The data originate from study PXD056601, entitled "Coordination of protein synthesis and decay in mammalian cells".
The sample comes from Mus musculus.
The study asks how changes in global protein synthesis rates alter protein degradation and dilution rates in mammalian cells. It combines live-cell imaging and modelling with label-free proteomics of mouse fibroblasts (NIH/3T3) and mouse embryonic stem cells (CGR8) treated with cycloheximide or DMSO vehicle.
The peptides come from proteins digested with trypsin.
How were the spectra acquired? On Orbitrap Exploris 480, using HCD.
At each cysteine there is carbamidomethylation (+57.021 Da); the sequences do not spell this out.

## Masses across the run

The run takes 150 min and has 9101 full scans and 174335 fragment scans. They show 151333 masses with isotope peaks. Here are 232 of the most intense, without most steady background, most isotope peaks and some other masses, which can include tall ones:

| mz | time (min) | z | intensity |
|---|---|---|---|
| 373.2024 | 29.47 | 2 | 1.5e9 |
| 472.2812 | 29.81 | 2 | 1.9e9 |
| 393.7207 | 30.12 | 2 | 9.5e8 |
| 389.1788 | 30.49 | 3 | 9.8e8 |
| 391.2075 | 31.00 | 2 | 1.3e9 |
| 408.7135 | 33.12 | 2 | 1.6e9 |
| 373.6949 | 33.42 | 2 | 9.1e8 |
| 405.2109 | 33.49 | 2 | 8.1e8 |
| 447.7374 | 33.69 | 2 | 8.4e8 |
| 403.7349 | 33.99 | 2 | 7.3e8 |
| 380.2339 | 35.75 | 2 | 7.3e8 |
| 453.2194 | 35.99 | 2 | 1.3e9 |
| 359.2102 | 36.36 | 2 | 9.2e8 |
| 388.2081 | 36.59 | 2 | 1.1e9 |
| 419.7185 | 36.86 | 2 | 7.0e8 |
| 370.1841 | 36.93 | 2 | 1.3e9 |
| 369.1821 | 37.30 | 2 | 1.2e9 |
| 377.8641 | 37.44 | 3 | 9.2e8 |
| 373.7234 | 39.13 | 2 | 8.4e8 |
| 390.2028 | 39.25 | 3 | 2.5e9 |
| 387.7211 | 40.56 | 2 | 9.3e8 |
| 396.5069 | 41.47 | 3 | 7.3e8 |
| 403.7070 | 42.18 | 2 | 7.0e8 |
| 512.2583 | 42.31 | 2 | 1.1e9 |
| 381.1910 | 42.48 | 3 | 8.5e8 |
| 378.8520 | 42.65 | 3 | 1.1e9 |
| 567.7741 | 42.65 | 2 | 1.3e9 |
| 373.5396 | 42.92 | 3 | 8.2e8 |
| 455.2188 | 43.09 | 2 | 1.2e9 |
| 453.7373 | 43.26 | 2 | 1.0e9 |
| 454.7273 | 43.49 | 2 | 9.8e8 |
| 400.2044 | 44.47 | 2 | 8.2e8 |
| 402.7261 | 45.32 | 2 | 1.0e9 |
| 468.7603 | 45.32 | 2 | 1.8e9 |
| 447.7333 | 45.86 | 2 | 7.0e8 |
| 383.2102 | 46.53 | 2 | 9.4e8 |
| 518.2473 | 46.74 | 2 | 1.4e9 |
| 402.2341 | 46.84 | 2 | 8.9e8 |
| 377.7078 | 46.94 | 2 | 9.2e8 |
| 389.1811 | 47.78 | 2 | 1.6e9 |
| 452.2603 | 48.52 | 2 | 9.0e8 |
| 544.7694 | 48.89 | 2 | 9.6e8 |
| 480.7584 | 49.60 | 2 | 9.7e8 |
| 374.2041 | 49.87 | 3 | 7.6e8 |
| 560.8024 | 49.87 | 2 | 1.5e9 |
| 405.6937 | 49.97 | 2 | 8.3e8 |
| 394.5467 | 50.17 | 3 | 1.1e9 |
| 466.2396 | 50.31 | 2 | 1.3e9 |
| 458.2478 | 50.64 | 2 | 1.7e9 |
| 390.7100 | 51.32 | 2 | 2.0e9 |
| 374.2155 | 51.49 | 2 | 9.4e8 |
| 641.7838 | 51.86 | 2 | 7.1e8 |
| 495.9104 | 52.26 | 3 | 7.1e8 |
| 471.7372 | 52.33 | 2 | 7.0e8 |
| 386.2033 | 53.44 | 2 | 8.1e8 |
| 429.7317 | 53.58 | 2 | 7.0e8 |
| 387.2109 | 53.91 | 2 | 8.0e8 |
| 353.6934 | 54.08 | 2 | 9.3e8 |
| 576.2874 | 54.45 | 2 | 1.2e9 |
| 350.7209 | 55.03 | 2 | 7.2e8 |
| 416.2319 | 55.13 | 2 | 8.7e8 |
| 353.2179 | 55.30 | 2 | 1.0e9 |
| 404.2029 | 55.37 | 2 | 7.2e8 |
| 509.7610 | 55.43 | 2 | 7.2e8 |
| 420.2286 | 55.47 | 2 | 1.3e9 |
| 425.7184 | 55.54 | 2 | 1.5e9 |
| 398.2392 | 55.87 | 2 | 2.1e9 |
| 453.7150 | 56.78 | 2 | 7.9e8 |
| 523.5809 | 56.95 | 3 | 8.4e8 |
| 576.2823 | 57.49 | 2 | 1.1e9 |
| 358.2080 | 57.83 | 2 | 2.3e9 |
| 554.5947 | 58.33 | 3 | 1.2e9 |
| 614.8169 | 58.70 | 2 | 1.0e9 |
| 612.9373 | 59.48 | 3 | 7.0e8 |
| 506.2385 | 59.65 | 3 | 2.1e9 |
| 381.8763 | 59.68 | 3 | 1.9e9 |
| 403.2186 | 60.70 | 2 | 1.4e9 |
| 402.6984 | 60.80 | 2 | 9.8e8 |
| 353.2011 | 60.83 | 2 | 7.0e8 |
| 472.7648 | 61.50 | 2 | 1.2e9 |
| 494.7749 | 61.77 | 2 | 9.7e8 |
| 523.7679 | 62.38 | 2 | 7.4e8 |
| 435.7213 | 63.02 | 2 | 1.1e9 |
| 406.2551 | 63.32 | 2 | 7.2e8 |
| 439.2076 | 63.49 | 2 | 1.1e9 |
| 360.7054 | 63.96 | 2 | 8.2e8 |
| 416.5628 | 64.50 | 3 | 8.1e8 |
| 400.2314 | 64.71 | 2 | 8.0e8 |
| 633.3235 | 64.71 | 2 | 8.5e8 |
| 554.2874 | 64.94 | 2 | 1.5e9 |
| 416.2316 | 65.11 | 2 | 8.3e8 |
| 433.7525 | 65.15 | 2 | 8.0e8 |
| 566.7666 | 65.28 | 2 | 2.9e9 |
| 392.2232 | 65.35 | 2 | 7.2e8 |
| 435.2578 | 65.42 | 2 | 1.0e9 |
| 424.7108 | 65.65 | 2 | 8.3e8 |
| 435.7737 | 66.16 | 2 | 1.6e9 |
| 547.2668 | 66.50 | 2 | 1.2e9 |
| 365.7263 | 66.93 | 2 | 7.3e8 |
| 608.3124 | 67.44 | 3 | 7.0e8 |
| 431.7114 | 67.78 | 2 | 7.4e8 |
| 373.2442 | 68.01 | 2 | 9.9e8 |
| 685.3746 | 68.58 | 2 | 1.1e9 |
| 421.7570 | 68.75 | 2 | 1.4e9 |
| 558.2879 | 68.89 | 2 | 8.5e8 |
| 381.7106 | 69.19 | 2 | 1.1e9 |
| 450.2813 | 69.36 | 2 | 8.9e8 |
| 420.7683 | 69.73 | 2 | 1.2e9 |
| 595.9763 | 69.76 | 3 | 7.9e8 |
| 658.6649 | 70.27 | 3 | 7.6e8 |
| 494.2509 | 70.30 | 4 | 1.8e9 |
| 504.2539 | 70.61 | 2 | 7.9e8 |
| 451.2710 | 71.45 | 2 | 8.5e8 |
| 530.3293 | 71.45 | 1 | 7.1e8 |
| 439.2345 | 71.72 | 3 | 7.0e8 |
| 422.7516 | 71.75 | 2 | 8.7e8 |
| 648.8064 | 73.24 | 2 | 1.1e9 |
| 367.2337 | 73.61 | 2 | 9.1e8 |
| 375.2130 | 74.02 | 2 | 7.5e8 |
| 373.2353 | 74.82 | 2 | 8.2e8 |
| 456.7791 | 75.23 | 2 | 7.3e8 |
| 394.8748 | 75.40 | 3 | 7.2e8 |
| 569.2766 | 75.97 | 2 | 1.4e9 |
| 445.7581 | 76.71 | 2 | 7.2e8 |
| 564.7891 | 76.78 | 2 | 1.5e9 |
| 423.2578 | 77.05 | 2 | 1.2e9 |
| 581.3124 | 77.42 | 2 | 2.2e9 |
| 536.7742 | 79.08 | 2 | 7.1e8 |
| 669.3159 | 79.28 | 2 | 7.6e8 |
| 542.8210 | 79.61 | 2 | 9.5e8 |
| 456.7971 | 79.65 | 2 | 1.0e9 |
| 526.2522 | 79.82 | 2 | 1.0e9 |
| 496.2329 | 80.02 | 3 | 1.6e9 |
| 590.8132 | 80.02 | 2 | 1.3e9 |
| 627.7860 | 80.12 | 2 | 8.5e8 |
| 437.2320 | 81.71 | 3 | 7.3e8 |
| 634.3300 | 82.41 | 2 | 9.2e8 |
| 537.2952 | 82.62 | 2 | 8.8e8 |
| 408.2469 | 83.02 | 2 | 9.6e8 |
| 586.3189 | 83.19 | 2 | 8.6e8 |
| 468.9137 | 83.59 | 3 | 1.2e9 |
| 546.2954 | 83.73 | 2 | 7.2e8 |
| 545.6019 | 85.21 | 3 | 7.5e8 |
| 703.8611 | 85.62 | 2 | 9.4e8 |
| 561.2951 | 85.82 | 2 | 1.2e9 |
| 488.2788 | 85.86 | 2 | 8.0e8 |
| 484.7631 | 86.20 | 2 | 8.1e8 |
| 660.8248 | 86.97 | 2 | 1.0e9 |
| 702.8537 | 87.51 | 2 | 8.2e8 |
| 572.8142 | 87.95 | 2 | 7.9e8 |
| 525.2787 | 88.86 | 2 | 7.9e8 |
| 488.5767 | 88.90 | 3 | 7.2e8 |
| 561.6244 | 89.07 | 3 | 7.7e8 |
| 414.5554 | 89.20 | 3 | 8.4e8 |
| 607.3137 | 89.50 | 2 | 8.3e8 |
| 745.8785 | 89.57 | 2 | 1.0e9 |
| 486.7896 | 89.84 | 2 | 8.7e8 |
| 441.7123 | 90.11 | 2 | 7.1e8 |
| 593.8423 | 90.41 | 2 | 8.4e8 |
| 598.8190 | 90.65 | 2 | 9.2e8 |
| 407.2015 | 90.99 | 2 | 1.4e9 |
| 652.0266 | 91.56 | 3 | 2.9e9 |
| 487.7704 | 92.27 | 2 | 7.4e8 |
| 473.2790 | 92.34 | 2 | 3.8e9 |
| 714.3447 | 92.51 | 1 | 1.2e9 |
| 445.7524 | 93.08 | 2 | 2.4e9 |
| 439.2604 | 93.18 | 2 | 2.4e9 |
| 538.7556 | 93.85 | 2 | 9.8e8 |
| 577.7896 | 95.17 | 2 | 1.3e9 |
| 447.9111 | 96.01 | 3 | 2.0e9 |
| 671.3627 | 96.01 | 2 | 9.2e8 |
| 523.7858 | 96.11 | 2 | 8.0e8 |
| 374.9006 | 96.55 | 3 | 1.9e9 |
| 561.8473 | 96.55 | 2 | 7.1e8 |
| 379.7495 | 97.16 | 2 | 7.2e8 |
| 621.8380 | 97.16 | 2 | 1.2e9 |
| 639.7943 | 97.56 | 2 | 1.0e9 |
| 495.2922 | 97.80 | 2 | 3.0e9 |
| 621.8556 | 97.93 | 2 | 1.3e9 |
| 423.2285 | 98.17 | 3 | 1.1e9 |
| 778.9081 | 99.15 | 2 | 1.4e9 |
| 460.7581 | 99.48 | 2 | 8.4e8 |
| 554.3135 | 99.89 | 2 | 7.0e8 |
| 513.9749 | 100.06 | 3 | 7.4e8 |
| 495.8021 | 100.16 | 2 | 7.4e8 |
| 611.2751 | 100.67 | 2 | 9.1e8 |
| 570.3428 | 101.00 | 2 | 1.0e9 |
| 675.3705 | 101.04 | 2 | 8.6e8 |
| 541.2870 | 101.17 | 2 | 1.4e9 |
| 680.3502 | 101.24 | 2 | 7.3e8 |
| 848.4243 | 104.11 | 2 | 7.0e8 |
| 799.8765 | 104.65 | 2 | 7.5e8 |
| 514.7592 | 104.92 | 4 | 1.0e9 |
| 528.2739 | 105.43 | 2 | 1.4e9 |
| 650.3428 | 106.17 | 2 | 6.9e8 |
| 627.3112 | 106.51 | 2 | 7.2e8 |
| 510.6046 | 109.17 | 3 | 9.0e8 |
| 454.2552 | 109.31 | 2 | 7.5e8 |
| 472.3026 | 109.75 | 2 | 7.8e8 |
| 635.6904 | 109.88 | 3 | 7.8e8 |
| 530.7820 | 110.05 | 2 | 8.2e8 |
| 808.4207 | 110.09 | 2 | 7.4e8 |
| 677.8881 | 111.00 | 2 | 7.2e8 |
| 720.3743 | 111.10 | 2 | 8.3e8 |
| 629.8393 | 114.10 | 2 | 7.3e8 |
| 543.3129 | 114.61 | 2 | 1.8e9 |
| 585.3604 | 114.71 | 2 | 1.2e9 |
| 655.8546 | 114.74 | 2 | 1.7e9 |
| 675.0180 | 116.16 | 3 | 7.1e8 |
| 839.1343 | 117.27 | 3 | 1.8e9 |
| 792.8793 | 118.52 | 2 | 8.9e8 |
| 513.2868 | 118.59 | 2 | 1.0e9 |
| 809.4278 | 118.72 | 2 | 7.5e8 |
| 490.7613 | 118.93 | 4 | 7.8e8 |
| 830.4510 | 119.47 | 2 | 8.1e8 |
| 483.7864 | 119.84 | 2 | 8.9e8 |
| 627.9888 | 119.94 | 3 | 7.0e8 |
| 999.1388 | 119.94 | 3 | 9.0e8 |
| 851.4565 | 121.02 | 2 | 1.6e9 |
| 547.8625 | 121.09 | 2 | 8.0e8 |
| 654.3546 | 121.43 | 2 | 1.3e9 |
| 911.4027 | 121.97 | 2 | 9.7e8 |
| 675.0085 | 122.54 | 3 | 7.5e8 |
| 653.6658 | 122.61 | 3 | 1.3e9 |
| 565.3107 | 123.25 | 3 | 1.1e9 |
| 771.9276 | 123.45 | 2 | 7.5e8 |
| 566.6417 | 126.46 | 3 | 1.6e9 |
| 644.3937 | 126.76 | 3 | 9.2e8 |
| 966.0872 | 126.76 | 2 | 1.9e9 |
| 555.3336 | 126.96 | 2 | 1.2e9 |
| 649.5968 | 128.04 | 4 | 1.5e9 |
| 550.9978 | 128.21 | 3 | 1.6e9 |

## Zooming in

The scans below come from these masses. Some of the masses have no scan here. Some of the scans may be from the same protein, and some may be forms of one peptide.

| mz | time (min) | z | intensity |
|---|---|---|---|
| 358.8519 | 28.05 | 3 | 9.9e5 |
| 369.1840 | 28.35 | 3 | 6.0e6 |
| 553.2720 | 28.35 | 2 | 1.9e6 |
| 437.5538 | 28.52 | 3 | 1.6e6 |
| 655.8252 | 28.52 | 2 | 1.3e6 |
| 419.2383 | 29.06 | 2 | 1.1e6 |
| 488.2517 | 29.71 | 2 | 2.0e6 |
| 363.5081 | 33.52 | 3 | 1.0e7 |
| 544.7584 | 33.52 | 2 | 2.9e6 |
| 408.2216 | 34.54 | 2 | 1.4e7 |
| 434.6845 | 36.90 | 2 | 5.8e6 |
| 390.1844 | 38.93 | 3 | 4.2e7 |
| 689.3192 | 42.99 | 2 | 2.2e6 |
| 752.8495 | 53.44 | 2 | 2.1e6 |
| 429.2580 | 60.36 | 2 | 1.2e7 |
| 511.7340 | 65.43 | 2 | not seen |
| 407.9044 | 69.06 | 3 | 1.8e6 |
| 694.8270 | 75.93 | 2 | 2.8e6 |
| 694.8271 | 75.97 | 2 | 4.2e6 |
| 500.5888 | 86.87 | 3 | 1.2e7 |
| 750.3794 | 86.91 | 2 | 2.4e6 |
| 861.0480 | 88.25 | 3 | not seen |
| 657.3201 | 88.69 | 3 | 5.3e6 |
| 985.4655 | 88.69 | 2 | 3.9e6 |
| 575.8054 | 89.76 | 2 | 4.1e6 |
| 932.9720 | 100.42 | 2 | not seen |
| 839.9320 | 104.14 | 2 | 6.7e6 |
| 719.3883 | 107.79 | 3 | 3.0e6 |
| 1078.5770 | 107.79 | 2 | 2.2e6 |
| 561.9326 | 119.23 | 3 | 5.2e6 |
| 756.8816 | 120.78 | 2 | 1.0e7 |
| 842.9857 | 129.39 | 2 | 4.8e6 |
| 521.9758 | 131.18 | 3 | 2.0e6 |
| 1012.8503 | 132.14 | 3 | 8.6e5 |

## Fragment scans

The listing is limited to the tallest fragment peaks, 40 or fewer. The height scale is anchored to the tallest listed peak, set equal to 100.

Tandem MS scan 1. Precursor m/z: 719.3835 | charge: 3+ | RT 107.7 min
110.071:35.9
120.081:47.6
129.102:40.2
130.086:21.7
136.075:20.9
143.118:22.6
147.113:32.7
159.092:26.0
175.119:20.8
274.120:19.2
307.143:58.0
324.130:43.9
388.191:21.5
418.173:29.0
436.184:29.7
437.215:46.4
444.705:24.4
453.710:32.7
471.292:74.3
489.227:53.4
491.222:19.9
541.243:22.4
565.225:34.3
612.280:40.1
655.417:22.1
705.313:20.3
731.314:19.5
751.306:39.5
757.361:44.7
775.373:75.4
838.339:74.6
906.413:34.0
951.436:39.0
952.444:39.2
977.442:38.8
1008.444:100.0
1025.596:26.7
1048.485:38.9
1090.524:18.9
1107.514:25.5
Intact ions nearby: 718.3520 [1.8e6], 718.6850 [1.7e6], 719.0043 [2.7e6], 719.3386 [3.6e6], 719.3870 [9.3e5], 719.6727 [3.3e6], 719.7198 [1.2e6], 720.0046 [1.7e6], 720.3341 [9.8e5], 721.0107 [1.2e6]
ID: IQDTGDTILSSPSSVALPQVK, good
From: Glucocorticoid receptor (Nr3c1, P06537)
Peak annotations:
y4 471.292
y1-H2O 129.102
y1 147.113
y10 1025.596
y6 655.417
y1-NH3 130.086
b7 731.314
Probable second peptide in the scan: DAHLPPGSMAAVGLSWEECK (3+, m/z 719.00): y2 307.143, b3 324.130, y3 436.184, b4 437.215, y4 565.225, y5 751.306, b8 775.373, y6 838.339, b9 906.413, y8 1008.444, b11 1048.485, y9 1107.514

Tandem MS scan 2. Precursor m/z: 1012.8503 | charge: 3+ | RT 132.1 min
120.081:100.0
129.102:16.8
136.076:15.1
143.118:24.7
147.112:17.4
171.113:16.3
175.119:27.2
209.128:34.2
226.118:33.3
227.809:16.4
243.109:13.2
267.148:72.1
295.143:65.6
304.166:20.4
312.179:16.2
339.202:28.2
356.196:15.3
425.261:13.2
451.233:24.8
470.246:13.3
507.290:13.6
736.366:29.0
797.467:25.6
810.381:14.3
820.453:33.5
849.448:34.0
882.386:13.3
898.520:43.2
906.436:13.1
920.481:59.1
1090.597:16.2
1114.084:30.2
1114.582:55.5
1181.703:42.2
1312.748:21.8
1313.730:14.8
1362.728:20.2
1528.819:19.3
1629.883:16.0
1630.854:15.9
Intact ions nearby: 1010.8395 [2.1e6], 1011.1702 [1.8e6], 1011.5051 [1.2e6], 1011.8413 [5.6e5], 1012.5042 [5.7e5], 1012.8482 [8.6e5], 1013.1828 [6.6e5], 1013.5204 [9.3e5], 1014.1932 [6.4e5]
ID: FFVGVMEPQLMQTSEMGILTSTALLHR, good
From: FHF complex subunit HOOK interacting protein 2A (Fhip2a, Q8CDM8)
Peak annotations:
imm. F 120.081
a2 267.148
b2 295.143
y20²⁺ iso1 1114.582
y8 898.520
y11 1181.703
int PQ 226.118
y20²⁺ 1114.084
int PQL 339.202
y1 175.119
y7 797.467
b4 451.233
int GI-CO 143.118
y12 1312.748
int FVG 304.166
y14 1528.819
int GI 171.113
y2 312.179
y15 1629.883
b7 810.381
int PQLM 470.246
y3 425.261

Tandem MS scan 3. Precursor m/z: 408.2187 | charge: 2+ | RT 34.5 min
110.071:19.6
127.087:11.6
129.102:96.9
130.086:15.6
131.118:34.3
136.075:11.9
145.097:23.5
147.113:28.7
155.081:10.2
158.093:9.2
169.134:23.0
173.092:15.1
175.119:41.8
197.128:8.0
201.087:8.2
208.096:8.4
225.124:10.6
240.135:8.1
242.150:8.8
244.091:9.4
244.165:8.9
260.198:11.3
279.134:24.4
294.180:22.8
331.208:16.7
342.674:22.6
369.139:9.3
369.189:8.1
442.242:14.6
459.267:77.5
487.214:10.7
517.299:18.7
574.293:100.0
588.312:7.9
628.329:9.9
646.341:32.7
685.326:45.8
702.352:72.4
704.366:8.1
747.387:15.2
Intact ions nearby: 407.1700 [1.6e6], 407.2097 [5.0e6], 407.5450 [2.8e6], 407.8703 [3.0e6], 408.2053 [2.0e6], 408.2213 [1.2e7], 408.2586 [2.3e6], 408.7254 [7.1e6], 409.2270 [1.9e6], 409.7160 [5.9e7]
ID: IQDQGVR, good
From: Zinc finger protein ZPR1 (Zpr1, Q62384)
Peak annotations:
y5 574.293
y4 459.267
y6 702.352
y6-NH3 685.326
y1 175.119
y5-NH3²⁺ 279.134
y6-H2O²⁺ 342.674
y3 331.208
y4-NH3 442.242
b2-NH3 225.124
int QD 244.091
y1-NH3 158.093
b2 242.150

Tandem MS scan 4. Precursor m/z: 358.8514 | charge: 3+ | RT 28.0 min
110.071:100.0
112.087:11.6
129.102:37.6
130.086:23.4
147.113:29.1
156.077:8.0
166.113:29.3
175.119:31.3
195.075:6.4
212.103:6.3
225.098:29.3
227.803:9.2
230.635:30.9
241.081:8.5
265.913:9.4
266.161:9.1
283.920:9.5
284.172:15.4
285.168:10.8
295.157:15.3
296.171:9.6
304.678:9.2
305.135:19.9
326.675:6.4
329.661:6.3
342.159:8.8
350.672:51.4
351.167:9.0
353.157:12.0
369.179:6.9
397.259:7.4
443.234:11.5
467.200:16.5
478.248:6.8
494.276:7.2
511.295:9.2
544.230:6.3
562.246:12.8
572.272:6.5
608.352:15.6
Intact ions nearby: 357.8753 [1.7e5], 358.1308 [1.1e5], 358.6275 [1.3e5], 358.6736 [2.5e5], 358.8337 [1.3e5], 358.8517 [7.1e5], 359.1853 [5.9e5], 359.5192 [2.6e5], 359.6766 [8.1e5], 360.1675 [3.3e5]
ID: HSQNPNLHK, firm
From: Zinc finger protein basonuclin-1 (Bnc1, O35914) (or a close relative)
Peak annotations:
imm. H 110.071
y1-H2O 129.102
b2 225.098
y1 147.113
y1-NH3 130.086
b4 467.200
y5 608.352
y2 284.172
b3 353.157
y5²⁺ 304.678
y4 511.295
y2-H2O 266.161
y3 397.259
y4-NH3 494.276
int NP 212.103

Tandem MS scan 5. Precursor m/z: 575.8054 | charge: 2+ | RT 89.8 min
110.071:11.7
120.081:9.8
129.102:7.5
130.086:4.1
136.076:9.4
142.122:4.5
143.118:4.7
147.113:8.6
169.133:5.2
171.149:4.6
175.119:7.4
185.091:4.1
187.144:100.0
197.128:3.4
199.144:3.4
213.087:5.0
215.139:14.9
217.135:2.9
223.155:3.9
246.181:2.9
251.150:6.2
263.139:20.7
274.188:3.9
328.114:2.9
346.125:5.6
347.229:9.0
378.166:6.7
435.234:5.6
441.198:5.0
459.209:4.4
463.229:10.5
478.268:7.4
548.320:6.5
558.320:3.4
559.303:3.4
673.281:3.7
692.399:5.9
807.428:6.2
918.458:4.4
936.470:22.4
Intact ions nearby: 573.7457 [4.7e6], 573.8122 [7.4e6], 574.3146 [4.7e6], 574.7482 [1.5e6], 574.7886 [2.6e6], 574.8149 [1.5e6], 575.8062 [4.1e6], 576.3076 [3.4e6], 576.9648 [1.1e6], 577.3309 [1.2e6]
ID: TIEDTLMTVK, firm
From: Arfaptin-1 (Arfip1, G5E8V9)
Peak annotations:
a2 187.144
y8 936.470
b2 215.139
y3 347.229
y1 147.113
y1-H2O 129.102
y4 478.268
y7 807.428
y6 692.399
int EDT 346.125
b4-H2O 441.198
b4 459.209
y8-H2O 918.458
y1-NH3 130.086
b2-H2O 197.128
y2 246.181
int EDT-H2O 328.114

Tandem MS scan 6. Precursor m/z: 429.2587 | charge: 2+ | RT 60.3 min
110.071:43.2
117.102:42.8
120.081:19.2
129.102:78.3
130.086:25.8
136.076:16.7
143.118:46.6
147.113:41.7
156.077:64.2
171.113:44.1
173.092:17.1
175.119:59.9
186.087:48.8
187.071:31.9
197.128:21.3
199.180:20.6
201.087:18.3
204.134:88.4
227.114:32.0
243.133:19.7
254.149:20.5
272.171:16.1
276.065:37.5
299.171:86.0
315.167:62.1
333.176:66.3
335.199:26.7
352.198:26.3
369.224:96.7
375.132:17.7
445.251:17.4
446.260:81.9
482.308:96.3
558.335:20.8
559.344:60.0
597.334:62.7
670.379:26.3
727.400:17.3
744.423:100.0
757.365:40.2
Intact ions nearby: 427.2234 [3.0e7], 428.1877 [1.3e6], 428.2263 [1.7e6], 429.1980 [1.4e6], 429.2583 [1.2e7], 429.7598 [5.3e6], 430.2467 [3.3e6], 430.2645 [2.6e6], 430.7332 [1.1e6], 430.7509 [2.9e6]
ID: LGQIIEGK, firm
From: Zinc finger protein ZPR1 (Zpr1, Q62384)
Peak annotations:
y7 744.423
y2 204.134
b3 299.171
y4 446.260
y1-H2O 129.102
y3 333.176
y3-H2O 315.167
y5 559.344
int GQ 186.087
a2 143.118
b2 171.113
y1 147.113
int EG 187.071
y6-H2O²⁺ 335.199
y6-NH3 670.379
y1-NH3 130.086
int IE 243.133
y7-NH3 727.400

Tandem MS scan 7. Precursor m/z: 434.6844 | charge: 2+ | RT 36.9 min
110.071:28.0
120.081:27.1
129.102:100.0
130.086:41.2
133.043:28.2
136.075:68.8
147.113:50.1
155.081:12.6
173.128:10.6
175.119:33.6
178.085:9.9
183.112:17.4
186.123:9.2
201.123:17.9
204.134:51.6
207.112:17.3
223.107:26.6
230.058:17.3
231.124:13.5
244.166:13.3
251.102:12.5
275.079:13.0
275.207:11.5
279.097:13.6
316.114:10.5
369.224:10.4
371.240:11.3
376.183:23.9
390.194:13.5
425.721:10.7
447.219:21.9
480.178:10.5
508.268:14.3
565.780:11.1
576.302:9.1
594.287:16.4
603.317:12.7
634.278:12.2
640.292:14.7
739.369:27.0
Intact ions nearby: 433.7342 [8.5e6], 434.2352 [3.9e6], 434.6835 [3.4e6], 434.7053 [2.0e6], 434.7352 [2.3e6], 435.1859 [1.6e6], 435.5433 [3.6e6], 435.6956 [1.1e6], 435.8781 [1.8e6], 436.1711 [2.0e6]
ID: CNFAGDGK, firm
From: Arpin (Arpin, Q9D0A3)
Peak annotations:
y1-H2O 129.102
y2 204.134
y1 147.113
y1-NH3 130.086
a1 133.043
imm. F 120.081
y4 376.183
y5 447.219
y6 594.287
b2 275.079
y2-H2O 186.123

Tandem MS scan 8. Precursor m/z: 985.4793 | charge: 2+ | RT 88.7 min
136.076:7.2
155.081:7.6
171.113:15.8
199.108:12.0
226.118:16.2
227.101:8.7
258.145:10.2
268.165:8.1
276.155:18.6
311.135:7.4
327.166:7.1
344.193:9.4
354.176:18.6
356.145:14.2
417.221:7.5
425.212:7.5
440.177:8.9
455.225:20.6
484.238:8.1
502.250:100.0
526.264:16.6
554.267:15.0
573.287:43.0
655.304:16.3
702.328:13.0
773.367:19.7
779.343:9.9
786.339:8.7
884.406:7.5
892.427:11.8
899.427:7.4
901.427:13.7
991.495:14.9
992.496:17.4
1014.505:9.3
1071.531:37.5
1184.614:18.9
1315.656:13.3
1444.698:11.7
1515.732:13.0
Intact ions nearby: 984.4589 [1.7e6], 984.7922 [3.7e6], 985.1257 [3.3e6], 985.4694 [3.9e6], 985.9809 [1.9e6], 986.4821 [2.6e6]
ID: TPQQAEMLGLQAEAPEEK, firm
From: Zinc finger protein ZPR1 (Zpr1, Q62384)
Peak annotations:
y4 502.250
y5 573.287
y10 1071.531
b4 455.225
y7 773.367
y11 1184.614
int PQQ 354.176
y2 276.155
b5 526.264
b6 655.304
int PQ 226.118
a2 171.113
int PEE 356.145
y8 901.427
y12 1315.656
y6 702.328
y14 1515.732
b2 199.108
y13 1444.698
y2-H2O 258.145
y9 1014.505
b7 786.339
int PE 227.101
y4-H2O 484.238
int PQQA 425.212
y8-NH3 884.406
b8 899.427
b3 327.166
Probable second peptide in the scan: HVNGQDQIVPGLYACGEAACASVHGANR (3+, m/z 984.47): y4 417.221, b7 779.343, b8 892.427, b9 991.495

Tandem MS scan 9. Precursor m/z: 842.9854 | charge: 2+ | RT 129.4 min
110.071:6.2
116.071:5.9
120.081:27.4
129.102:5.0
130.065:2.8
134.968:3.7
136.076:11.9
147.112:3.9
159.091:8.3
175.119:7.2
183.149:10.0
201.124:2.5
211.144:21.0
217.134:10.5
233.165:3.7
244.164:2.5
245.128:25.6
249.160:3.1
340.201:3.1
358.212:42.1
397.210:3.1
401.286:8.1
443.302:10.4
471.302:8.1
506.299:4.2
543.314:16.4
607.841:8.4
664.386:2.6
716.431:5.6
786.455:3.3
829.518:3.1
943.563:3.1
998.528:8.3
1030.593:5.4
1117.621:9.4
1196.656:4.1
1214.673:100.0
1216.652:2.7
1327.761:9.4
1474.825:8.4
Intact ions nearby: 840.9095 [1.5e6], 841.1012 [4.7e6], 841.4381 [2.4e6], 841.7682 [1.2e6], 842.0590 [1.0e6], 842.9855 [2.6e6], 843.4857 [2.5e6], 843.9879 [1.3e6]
ID: LPFLPSSNLSLDILR, firm
From: Proteasome maturation protein (Pomp, Q9CQT5)
Peak annotations:
y11 1214.673
b3 358.212
imm. F 120.081
int PF 245.128
b2 211.144
int PF-CO 217.134
a4 443.302
a2 183.149
y10 1117.621
y12 1327.761
y11²⁺ 607.841
y13 1474.825
y3 401.286
b4 471.302
y1 175.119
y6 716.431
y9 1030.593
y11-H2O 1196.656
y14²⁺ 786.455
y8 943.563
b3-H2O 340.201
y7 829.518
y12²⁺ 664.386
int LS 201.124

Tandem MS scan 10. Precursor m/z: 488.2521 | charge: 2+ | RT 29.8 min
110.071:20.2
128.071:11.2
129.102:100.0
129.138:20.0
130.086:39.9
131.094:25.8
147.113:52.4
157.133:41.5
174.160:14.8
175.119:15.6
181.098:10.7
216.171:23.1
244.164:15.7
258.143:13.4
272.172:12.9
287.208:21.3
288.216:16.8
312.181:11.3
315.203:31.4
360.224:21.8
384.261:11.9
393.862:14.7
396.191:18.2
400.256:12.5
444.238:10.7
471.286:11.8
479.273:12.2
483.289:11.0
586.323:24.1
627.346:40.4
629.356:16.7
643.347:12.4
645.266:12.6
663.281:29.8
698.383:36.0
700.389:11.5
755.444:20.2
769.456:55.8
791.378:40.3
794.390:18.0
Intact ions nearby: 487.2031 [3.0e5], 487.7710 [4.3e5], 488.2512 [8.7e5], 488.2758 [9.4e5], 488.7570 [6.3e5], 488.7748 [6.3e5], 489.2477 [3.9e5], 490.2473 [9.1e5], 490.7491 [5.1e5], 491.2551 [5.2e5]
ID: ALKEEEEK, good
From: Ribonucleoside-diphosphate reductase large subunit (Rrm1, P07742)
Peak annotations:
y1-H2O 129.102
y1 147.113
a2 157.133
y6 791.378
y1-NH3 130.086
y5 663.281
y6²⁺ 396.191
y2-H2O 258.143
y5-H2O 645.266

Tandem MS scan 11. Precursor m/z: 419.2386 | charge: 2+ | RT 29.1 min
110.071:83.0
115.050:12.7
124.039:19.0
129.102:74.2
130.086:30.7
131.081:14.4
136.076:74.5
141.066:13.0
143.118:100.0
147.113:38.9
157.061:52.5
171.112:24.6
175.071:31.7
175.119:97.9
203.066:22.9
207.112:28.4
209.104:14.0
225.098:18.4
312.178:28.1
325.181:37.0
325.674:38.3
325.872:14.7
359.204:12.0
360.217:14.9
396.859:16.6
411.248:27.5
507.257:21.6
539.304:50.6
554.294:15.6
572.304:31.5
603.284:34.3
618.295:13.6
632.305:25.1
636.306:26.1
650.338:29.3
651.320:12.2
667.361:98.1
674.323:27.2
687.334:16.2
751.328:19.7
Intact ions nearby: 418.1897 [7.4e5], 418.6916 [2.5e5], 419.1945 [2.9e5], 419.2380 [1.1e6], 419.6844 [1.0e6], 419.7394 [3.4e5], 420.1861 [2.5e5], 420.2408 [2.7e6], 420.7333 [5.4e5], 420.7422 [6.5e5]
ID: AVQQVHR, firm
From: Proteasome maturation protein (Pomp, Q9CQT5)
Peak annotations:
a2 143.118
y5 667.361
y1 175.119
imm. H 110.071
y4 539.304
y5-NH3²⁺ 325.674
y5-NH3 650.338
y2 312.178
y3 411.248
b2 171.112

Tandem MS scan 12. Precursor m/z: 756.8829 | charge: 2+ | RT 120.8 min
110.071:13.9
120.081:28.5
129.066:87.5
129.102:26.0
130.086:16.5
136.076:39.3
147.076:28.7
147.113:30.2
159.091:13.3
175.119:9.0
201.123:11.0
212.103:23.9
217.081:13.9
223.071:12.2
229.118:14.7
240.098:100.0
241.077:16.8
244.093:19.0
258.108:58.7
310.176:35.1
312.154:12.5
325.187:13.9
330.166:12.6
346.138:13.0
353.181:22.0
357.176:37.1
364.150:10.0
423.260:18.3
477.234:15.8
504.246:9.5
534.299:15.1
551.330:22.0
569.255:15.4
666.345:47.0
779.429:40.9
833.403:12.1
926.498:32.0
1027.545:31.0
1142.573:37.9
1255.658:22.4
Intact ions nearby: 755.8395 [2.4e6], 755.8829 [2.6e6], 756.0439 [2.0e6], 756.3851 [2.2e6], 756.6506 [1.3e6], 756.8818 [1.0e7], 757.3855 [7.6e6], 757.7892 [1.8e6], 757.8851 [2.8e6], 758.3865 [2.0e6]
ID: EQLDTFIDQLYK, firm
From: Protein-lysine N-trimethyltransferase SMYD5 (Smyd5, Q3TYX3)
Peak annotations:
b2-H2O 240.098
b2 258.108
y5 666.345
y6 779.429
imm. Y 136.076
y9 1142.573
int QLD 357.176
y2 310.176
y7 926.498
y8 1027.545
y1 147.113
imm. F 120.081
y1-H2O 129.102
y10 1255.658
b3-H2O 353.181
int DQ 244.093
y3 423.260
y1-NH3 130.086
int LDTF 477.234
b5-H2O 569.255
int LD 229.118
int DT 217.081
int DTF-H2O 346.138
int LDT 330.166
int LDT-H2O 312.154
int LD-CO 201.123
int DTF 364.150
int FIDQ 504.246

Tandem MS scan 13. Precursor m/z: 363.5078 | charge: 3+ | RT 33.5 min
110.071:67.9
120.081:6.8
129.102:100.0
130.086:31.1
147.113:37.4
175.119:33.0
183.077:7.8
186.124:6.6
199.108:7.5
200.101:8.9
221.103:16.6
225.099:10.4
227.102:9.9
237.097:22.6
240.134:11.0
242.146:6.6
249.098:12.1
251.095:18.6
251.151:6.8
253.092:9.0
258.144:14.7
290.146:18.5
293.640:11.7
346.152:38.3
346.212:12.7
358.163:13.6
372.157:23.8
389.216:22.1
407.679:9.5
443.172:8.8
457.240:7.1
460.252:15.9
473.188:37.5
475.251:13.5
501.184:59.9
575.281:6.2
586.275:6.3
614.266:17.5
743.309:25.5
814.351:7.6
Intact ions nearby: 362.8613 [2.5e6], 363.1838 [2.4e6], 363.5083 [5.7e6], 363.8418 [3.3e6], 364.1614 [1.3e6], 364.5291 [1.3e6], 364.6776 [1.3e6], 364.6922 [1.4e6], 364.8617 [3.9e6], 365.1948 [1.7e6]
ID: [Gln->pyro-Glu]-QHDHLEAQK, firm
From: Nucleobindin-2 (Nucb2, P81117)
Peak annotations:
y1-H2O 129.102
imm. H 110.071
b4 501.184
a4 473.188
y1 147.113
y1-NH3 130.086
b6 743.309
b6²⁺ 372.157
b4²⁺ 251.095
b5 614.266
a2 221.103
y2-NH3 258.144
y4 475.251
y3 346.212
b2 249.098
int HD-CO 225.099
b7²⁺ 407.679
int HD 253.092
int AQ 200.101
b7 814.351
y4-H2O 457.240
int HL 251.151
a5 586.275

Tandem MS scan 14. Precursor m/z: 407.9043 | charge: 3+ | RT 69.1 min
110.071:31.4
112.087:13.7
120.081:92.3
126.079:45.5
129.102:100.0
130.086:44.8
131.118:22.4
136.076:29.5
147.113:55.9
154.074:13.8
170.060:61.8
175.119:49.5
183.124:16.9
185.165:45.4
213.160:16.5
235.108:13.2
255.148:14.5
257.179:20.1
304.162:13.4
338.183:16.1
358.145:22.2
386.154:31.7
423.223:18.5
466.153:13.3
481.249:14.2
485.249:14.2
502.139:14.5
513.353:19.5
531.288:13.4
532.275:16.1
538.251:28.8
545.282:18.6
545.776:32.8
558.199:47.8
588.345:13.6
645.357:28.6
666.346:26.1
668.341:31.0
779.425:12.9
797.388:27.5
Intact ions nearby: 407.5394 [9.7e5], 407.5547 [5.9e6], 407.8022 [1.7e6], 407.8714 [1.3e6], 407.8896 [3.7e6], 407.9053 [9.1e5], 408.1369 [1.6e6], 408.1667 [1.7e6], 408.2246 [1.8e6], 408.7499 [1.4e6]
ID: VLVIEHENLR, firm
From: GRIP and coiled-coil domain-containing protein 2 (Gcc2, Q8CHG3)
Peak annotations:
y1 175.119
a2 185.165
imm. H 110.071
y5 668.341
y6 797.388
b2 213.160
imm. R-NH3 112.087
y7³⁺ 304.162
y4 531.288

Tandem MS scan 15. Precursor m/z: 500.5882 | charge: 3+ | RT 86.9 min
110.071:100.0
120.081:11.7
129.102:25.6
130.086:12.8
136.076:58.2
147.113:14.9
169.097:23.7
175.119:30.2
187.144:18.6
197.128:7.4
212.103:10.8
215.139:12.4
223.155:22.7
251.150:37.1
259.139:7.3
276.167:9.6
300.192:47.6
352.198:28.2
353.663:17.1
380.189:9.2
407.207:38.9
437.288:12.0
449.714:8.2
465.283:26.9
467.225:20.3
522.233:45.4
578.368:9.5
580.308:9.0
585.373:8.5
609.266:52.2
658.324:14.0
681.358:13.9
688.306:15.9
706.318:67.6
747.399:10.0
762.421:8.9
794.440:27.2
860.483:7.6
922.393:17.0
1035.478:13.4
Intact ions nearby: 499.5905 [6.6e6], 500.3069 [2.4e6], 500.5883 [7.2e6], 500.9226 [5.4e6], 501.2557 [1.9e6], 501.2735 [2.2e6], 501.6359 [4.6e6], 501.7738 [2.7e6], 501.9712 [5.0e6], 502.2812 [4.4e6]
ID: ITLHITDPSDMTR, firm
From: Zinc finger protein ZPR1 (Zpr1, Q62384)
Peak annotations:
imm. H 110.071
y6 706.318
y5 609.266
y4 522.233
y3 407.207
int LH 251.150
y1 175.119
int TLH 352.198
b7 794.440
b4 465.283
int LH-CO 223.155
int HITD 467.225
a2 187.144
y6²⁺ 353.663
y8 922.393
y6-H2O 688.306
y9 1035.478
b2 215.139
a4 437.288
y2 276.167
b5 578.368
b2-H2O 197.128
y2-NH3 259.139

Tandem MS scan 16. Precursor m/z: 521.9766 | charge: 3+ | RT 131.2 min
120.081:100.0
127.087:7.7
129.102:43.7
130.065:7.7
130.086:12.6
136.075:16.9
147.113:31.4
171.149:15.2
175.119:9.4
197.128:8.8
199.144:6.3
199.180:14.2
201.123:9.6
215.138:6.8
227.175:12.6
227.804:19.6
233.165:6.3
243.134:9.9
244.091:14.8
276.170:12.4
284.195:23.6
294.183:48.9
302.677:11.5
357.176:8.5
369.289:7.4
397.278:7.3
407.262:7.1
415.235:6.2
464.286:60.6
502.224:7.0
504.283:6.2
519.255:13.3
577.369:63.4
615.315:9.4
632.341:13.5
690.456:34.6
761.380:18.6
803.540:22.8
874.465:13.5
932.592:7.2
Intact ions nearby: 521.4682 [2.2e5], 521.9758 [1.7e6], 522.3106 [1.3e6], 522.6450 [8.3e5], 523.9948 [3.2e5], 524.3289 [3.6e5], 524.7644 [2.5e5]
ID: FKDQLELLLGLFK, firm
From: Protein-lysine N-trimethyltransferase SMYD5 (Smyd5, Q3TYX3)
Peak annotations:
imm. F 120.081
y5 577.369
y4 464.286
y2 294.183
y1-H2O 129.102
y6 690.456
y1 147.113
int LLG 284.195
y7 803.540
b6 761.380
int DQ 244.091
int LL-CO 199.180
b5 632.341
b7 874.465
b4 519.255
y1-NH3 130.086
int LL 227.175
b2 276.170
int LE 243.134
b5-NH3 615.315
int DQL 357.176
int LLLG 397.278
y8 932.592
y3 407.262
b4-NH3 502.224
int LE-CO 215.138

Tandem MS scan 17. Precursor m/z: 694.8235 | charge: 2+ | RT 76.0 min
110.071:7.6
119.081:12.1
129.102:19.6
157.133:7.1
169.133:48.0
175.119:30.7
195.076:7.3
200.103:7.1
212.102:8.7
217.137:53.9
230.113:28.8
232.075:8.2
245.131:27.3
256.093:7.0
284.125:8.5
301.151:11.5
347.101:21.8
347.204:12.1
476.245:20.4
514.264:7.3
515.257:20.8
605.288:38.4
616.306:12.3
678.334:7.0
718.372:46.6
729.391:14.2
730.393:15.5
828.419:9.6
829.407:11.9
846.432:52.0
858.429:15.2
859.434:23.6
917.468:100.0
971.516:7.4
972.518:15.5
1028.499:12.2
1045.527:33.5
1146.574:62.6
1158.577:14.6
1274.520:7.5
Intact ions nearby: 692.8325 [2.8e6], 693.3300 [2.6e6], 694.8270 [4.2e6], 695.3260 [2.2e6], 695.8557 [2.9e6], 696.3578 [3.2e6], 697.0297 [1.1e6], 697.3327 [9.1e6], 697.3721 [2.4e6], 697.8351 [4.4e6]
ID: ACDALELTPQDR, good
From: Protein-lysine N-trimethyltransferase SMYD5 (Smyd5, Q3TYX3)
Peak annotations:
y1 175.119
b3 347.101
y4 515.257
y7 858.429
y6 729.391
y5 616.306
b2 232.075
y8 971.516

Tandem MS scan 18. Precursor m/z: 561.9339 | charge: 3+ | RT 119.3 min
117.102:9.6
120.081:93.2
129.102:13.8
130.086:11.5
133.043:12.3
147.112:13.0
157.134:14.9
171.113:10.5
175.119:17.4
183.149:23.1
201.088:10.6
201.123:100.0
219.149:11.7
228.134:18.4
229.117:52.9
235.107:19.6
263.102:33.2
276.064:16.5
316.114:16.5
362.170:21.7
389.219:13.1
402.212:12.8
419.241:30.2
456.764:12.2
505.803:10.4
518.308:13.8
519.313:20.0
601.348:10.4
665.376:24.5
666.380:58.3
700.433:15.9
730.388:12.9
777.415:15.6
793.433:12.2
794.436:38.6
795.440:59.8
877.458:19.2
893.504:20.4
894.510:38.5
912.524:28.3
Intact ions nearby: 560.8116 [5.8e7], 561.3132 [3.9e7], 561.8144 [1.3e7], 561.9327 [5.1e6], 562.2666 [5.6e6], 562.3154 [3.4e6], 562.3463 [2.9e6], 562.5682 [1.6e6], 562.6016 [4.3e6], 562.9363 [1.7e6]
ID: CDLEAAFFEGHFLK, good
From: FHF complex subunit HOOK interacting protein 2A (Fhip2a, Q8CDM8)
Peak annotations:
imm. F 120.081
y7 877.458
b2 276.064
y1-H2O 129.102
y1 147.112
y6 730.388
a1 133.043
y1-NH3 130.086
y5 601.348
Probable second peptide in the scan: DIVQFVPFR (2+, m/z 560.81): y1 175.119, b2 229.117, y3 419.241, y4 518.308, y5 665.376, y6 793.433

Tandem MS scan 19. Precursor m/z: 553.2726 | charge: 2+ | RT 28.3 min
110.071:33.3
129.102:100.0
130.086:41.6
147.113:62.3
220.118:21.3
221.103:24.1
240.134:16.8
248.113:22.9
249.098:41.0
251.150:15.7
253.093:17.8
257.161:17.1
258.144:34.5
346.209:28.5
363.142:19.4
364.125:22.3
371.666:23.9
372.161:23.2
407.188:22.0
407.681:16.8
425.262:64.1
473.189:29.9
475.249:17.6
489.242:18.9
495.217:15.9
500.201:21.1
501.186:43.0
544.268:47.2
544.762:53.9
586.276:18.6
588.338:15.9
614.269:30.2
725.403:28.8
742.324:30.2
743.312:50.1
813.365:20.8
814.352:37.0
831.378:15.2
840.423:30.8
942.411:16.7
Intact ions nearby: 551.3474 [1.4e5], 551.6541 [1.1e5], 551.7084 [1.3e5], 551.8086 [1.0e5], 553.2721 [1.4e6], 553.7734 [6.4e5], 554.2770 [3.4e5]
Against scan 13, this peptide measures about 17.03 Da heavier. Recurring here: that scan's y1, y3 and y4. Moved by the same mass: scan 13's b7 to 831.378.
ID: QHDHLEAQK, firm
From: Nucleobindin-2 (Nucb2, P81117)
Peak annotations:
y1-H2O 129.102
y1 147.113
p-NH3²⁺ 544.762
b6-NH3 743.312
p-H2O²⁺ 544.268
b4-NH3 501.186
y1-NH3 130.086
b2-NH3 249.098
b7-NH3 814.352
y2-NH3 258.144
imm. H 110.071
y7 840.423
b5-NH3 614.269
b6-H2O 742.324
y6 725.403
y3 346.209
b6-H2O²⁺ 371.666
b6-NH3²⁺ 372.161
b2-H2O 248.113
b3-NH3 364.125
b7-H2O²⁺ 407.188
b4-H2O 500.201
b7-H2O 813.365
b3-H2O 363.142
y8²⁺ 489.242
int HD 253.093
y4 475.249
y2-H2O 257.161
b7-NH3²⁺ 407.681
b8-NH3 942.411
int DHLE 495.217
y5 588.338
int HL 251.150
b7 831.378

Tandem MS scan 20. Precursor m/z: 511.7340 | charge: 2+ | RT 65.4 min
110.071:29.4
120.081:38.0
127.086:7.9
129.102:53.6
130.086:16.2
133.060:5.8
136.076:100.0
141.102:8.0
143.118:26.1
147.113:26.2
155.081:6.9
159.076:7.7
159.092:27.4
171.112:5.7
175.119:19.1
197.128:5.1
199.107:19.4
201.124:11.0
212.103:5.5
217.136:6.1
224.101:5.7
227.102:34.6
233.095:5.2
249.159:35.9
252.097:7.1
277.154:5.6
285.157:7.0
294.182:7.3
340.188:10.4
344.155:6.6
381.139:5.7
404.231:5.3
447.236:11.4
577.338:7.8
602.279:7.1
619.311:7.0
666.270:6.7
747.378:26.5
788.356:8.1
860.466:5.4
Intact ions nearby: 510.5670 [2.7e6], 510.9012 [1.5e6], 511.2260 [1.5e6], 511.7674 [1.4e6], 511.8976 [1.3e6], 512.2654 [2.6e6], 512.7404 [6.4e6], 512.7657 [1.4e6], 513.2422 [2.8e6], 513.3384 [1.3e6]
ID: GLWNEEM[Oxidation]K, good
From: Ribonucleoside-diphosphate reductase large subunit (Rrm1, P07742)
Peak annotations:
y1-H2O 129.102
imm. W 159.092
y1 147.113
a2 143.118
y1-NH3 130.086
y6-CH4SO 788.356
y5-CH4SO 602.279
y5 666.270
b2 171.112

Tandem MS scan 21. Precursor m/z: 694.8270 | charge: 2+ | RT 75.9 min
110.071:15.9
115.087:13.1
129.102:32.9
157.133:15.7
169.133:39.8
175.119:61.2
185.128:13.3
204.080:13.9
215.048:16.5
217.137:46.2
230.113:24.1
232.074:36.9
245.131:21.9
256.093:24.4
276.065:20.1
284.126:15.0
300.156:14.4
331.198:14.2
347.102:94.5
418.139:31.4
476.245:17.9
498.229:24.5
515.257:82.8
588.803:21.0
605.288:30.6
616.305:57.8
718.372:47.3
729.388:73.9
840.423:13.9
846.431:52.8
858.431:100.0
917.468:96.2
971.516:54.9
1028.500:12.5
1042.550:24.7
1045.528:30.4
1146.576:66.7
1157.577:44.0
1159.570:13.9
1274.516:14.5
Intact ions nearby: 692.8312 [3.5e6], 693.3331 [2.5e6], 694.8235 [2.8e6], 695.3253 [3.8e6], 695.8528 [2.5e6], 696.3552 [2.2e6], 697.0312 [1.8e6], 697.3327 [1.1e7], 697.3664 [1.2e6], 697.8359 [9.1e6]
Same precursor as scan 17 and at about the same time. The peaks in common include that scan's b2, b3, y1, y4, y5, y6, y7 and y8.
ID: ACDALELTPQDR, firm
From: Protein-lysine N-trimethyltransferase SMYD5 (Smyd5, Q3TYX3)
Peak annotations:
y7 858.431
b3 347.102
y4 515.257
y6 729.388
y1 175.119
y5 616.305
y8 971.516
y10 1157.577
b2 232.074
b4 418.139
y9 1042.550
y4-NH3 498.229
int CD 276.065
int AL-CO 157.133
int DAL 300.156
y7-H2O 840.423
a2 204.080
int AL 185.128

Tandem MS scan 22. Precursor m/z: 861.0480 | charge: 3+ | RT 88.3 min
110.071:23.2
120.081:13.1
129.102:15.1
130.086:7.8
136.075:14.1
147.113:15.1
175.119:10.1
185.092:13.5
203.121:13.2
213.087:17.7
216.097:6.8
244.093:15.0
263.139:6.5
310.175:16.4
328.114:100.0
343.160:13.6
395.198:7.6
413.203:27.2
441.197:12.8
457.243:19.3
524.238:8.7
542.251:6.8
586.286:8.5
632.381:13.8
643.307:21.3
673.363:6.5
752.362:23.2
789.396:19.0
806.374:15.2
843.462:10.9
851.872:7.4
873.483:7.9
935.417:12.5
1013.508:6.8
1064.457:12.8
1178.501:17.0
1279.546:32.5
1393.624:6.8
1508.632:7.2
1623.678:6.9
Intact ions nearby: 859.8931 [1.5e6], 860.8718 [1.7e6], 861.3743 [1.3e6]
ID: NEVLQFNTNCPECNAPAQTNMK via the M+1 peak, tentative
From: Zinc finger protein ZPR1 (Zpr1, Q62384), if the peptide is right
Peak annotations:
y7 789.396
y1-H2O 129.102
y1 147.113
b2 244.093
b3 343.160
imm. F 120.081
y1-NH3 130.086
y7²⁺ 395.198
a2 216.097

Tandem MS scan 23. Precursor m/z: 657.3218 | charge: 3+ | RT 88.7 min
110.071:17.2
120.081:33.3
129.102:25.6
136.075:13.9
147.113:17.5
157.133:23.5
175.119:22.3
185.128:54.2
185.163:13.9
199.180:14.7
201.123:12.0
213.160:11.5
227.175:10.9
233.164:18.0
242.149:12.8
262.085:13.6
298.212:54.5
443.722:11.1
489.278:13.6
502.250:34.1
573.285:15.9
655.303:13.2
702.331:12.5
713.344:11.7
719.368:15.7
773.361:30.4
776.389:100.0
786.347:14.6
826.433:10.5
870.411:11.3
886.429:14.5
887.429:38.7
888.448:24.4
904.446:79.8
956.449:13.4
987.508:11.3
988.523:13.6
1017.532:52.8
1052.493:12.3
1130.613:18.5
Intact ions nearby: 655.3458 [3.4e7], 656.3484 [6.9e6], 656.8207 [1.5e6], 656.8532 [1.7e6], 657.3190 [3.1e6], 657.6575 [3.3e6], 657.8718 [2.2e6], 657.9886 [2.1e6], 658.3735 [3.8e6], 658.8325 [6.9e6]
The same neutral mass as scan 8, in a different charge state and at about the same time. Shared peaks include scan 8's b6, b7, y4, y5, y6 and y7.
ID: TPQQAEMLGLQAEAPEEK, firm
From: Zinc finger protein ZPR1 (Zpr1, Q62384)
Peak annotations:
y4 502.250
y7 773.361
y1-H2O 129.102
y1 147.113
y5 573.285
b7 786.347
y16²⁺ 886.429
b9 956.449
b6 655.303
y6 702.331
Probable second peptide in the scan: ALLLQGTESLNR (2+, m/z 657.87): y1 175.119, b2 185.128, b3 298.212, y4 489.278, y6 719.368, y7 776.389, y8 904.446, y9 1017.532, y10 1130.613

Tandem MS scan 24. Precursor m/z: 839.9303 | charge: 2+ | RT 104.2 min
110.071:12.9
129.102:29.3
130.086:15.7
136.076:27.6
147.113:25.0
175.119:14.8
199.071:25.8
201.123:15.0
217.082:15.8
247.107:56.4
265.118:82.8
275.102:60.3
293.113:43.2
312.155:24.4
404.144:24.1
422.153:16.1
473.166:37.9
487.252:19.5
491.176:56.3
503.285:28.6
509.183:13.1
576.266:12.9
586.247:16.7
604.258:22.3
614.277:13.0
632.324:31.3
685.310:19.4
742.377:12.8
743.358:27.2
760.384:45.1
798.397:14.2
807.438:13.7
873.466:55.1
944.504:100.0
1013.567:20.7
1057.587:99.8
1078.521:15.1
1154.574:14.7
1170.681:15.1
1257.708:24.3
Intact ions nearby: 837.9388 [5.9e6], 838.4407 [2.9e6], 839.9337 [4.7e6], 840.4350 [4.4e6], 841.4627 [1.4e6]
ID: EYESIIAIQENELK, firm
From: Nucleobindin-2 (Nucb2, P81117)
Peak annotations:
y8 944.504
y9 1057.587
a2 265.118
b2-H2O 275.102
b4-H2O 491.176
y7 873.466
y6 760.384
b2 293.113
y5 632.324
y1-H2O 129.102
y4 503.285
imm. Y 136.076
y6-NH3 743.358
int ES-H2O 199.071
y1 147.113
y11 1257.708
b3-H2O 404.144
b5-H2O 604.258
b3 422.153
int ES 217.082
y1-NH3 130.086
y10 1170.681
int SI 201.123
b4 509.183
y6-H2O 742.377

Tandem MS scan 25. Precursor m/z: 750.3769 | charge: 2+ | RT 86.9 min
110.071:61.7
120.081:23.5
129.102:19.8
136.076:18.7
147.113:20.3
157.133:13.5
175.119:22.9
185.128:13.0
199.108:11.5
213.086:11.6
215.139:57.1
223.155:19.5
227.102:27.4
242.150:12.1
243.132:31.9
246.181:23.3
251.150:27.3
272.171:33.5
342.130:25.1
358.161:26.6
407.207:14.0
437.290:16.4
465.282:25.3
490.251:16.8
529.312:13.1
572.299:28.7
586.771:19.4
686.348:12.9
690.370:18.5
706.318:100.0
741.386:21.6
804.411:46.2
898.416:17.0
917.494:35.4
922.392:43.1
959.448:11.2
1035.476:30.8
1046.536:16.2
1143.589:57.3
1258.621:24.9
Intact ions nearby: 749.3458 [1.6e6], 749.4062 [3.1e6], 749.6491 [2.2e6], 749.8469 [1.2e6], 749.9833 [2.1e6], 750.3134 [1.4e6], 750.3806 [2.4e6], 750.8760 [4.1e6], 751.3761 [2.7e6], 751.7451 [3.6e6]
The same neutral mass as scan 15, at another charge and at about the same time. Shared peaks include that scan's b2, b4, y1, y3, y6, y8 and y9.
ID: ITLHITDPSDMTR, firm
From: Zinc finger protein ZPR1 (Zpr1, Q62384)
Peak annotations:
y6 706.318
imm. H 110.071
b2 215.139
y8 922.392
y9 1035.476
b4 465.282
y1 175.119
y10²⁺ 586.771
y3 407.207

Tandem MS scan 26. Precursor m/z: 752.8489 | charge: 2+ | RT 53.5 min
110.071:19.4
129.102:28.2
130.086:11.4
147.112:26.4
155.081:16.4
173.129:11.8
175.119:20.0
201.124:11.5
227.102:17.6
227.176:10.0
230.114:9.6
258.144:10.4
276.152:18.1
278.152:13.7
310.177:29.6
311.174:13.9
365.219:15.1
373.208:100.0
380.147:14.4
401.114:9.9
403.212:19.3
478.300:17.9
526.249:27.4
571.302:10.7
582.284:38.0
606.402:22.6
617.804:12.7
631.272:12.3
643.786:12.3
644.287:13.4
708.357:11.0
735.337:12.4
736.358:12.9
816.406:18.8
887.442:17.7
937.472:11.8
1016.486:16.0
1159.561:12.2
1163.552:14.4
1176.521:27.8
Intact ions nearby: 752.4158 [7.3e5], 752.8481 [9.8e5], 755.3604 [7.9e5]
ID: VTQCEASENIPEK, firm
From: GRIP and coiled-coil domain-containing protein 2 (Gcc2, Q8CHG3)
Peak annotations:
y3 373.208
y1-H2O 129.102
y10 1176.521
y1 147.112
y7 816.406
y2 276.152
y8 887.442
int PE 227.102
y9 1016.486
b3-H2O 311.174
y11-H2O²⁺ iso1 644.287
y11-H2O²⁺ 643.786
a2 173.129
b2 201.124
y1-NH3 130.086
y2-H2O 258.144
int TQ 230.114

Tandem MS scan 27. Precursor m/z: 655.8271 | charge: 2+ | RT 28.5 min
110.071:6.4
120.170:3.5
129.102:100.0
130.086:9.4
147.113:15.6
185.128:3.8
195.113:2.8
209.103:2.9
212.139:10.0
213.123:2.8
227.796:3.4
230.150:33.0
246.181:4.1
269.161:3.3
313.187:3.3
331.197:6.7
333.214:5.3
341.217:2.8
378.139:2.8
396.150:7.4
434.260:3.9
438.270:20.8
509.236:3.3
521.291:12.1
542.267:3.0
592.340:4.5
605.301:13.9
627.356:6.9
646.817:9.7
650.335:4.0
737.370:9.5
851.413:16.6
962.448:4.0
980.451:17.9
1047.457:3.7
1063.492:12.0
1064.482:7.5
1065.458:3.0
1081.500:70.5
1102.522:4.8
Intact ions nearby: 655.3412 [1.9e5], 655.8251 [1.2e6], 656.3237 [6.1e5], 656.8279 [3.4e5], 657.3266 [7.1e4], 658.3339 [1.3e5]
ID: TKTENSESTSVK, firm
From: Thymocyte nuclear protein 1 (Thyn1, Q91YJ3)
Peak annotations:
y1-H2O 129.102
y10 1081.500
b2 230.150
y9 980.451
y8 851.413
y1 147.113
y11²⁺ 605.301
y5 521.291
y10-H2O 1063.492
b2-H2O 212.139
p-H2O²⁺ 646.817
y7 737.370
y1-NH3 130.086
y10-NH3 1064.482
b3 331.197
y3 333.214
y2 246.181
y9-H2O 962.448
y6 650.335
y4 434.260
b10-H2O 1047.457
b3-H2O 313.187
b2-NH3 213.123

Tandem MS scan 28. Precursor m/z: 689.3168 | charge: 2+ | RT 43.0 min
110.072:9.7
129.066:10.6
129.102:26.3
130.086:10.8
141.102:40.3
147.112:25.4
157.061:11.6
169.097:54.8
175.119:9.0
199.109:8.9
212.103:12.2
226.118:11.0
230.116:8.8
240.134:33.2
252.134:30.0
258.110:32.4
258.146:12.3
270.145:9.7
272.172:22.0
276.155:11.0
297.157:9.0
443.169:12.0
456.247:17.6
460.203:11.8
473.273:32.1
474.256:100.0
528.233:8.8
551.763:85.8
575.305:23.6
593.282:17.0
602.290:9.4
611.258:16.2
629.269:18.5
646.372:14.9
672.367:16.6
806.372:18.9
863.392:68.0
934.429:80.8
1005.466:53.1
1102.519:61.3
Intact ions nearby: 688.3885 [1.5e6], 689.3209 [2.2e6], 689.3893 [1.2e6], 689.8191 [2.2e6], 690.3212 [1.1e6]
ID: SSTPAAGCATPTEK, firm
From: Glucocorticoid receptor (Nr3c1, P06537)
Peak annotations:
y4 474.256
y11²⁺ 551.763
y9 934.429
y8 863.392
y11 1102.519
int PA 169.097
y10 1005.466
int PA-CO 141.102
int PAA 240.134
b3-H2O 258.110
int TPA-H2O 252.134
y1-H2O 129.102
y1 147.112
y5 575.305
y7 806.372
y4-H2O 456.247
y12-H2O²⁺ 593.282
y2-H2O 258.146
b2-H2O 157.061
y2 276.155
y1-NH3 130.086
int AG 129.066
int TPA 270.145
y12²⁺ 602.290
int PAAG 297.157
int TP 199.109

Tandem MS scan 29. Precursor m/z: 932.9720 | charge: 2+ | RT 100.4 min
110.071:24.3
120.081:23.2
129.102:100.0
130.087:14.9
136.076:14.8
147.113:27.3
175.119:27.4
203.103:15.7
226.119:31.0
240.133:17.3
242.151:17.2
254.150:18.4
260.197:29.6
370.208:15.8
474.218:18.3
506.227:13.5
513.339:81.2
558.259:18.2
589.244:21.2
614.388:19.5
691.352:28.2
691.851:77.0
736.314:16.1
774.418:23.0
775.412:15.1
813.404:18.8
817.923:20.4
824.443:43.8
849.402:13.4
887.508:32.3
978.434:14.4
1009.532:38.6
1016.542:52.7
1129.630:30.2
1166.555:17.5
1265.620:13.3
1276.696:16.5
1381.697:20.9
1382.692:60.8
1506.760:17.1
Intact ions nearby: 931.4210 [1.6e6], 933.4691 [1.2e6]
ID: TEKDDFIELCTPGVIK, firm
From: Glucocorticoid receptor (Nr3c1, P06537)
Peak annotations:
y1-H2O 129.102
y5 513.339
y9 1016.542
y8 887.508
y10 1129.630
y2 260.197
y1 147.113
imm. F 120.081
y7 774.418
b5 589.244
y14²⁺ 817.923
y6 614.388
int PGV 254.150
b4 474.218
y13 1506.760
y11 1276.696
b6 736.314
a2 203.103
y1-NH3 130.087
b8 978.434
int KDDF 506.227
b7 849.402

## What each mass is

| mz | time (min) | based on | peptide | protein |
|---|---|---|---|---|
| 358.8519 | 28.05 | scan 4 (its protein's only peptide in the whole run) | HSQNPNLHK | Bnc1 (or a close relative) (rests on one peptide) |
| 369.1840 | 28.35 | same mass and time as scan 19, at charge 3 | QHDHLEAQK | Nucb2 |
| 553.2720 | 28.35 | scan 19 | QHDHLEAQK | Nucb2 |
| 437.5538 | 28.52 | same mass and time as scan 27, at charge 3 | TKTENSESTSVK | Thyn1 |
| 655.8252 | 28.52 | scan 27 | TKTENSESTSVK | Thyn1 |
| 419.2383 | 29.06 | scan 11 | AVQQVHR | Pomp |
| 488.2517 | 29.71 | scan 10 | ALKEEEEK | Rrm1 |
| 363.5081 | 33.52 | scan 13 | [Gln->pyro-Glu]-QHDHLEAQK | Nucb2 |
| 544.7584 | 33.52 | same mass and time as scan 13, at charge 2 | [Gln->pyro-Glu]-QHDHLEAQK | Nucb2 |
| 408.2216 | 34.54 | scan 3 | IQDQGVR | Zpr1 |
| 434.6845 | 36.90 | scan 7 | CNFAGDGK | Arpin |
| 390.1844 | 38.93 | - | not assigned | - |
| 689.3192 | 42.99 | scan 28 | SSTPAAGCATPTEK | Nr3c1 |
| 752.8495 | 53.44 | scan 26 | VTQCEASENIPEK | Gcc2 |
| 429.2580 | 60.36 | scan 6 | LGQIIEGK | Zpr1 |
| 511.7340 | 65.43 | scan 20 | GLWNEEM[Oxidation]K | Rrm1 |
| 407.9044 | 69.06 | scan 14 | VLVIEHENLR | Gcc2 |
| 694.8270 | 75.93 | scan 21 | ACDALELTPQDR | Smyd5 |
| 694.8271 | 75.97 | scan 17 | ACDALELTPQDR | Smyd5 |
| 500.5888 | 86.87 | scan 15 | ITLHITDPSDMTR | Zpr1 |
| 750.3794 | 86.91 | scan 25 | ITLHITDPSDMTR | Zpr1 |
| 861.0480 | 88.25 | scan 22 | NEVLQFNTNCPECNAPAQTNMK via the M+1 peak (uncertain) | Zpr1, if the peptide is right |
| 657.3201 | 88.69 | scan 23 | TPQQAEMLGLQAEAPEEK | Zpr1 |
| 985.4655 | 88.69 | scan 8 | TPQQAEMLGLQAEAPEEK | Zpr1 |
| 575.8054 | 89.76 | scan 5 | TIEDTLMTVK | Arfip1 |
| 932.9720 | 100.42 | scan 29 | TEKDDFIELCTPGVIK | Nr3c1 |
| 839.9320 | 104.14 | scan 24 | EYESIIAIQENELK | Nucb2 |
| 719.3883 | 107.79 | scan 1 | IQDTGDTILSSPSSVALPQVK | Nr3c1 |
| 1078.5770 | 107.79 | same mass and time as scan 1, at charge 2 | IQDTGDTILSSPSSVALPQVK | Nr3c1 |
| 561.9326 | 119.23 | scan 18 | CDLEAAFFEGHFLK | Fhip2a |
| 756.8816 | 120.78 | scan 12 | EQLDTFIDQLYK | Smyd5 |
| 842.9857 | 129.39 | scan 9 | LPFLPSSNLSLDILR | Pomp |
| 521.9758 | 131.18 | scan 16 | FKDQLELLLGLFK | Smyd5 |
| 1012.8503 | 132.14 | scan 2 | FFVGVMEPQLMQTSEMGILTSTALLHR | Fhip2a |

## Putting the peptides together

- Scans 1, 28 and 29: 3 peptides of Glucocorticoid receptor (Nr3c1, P06537). These scans cover residues 159-172 and 274-310 of its 792 residues.
- Scans 2 and 18: 2 peptides of FHF complex subunit HOOK interacting protein 2A (Fhip2a, Q8CDM8). These scans cover residues 390-416 and 623-636 of its 764 residues.
- Scans 3, 6, 8, 15, 23 and 25: 4 peptides of Zinc finger protein ZPR1 (Zpr1, Q62384). These scans cover residues 96-102, 225-242, 311-323 and 391-398 of its 459 residues. Scan 22 may belong here too.
- Scans 9 and 11: 2 peptides of Proteasome maturation protein (Pomp, Q9CQT5). These scans cover residues 85-106 of its 141 residues.
- Scans 10 and 20: 2 peptides of Ribonucleoside-diphosphate reductase large subunit (Rrm1, P07742). These scans cover residues 649-656 and 763-770 of its 792 residues.
- Scans 12, 16, 17 and 21: 3 peptides of Protein-lysine N-trimethyltransferase SMYD5 (Smyd5, Q3TYX3). These scans cover residues 212-224 and 266-289 of its 416 residues.
- Scans 13, 19 and 24: 2 peptides of Nucleobindin-2 (Nucb2, P81117). These scans cover residues 349-362 and 378-386 of its 420 residues.
- Scans 14 and 26: 2 peptides of GRIP and coiled-coil domain-containing protein 2 (Gcc2, Q8CHG3). These scans cover residues 277-289 and 891-900 of its 1680 residues.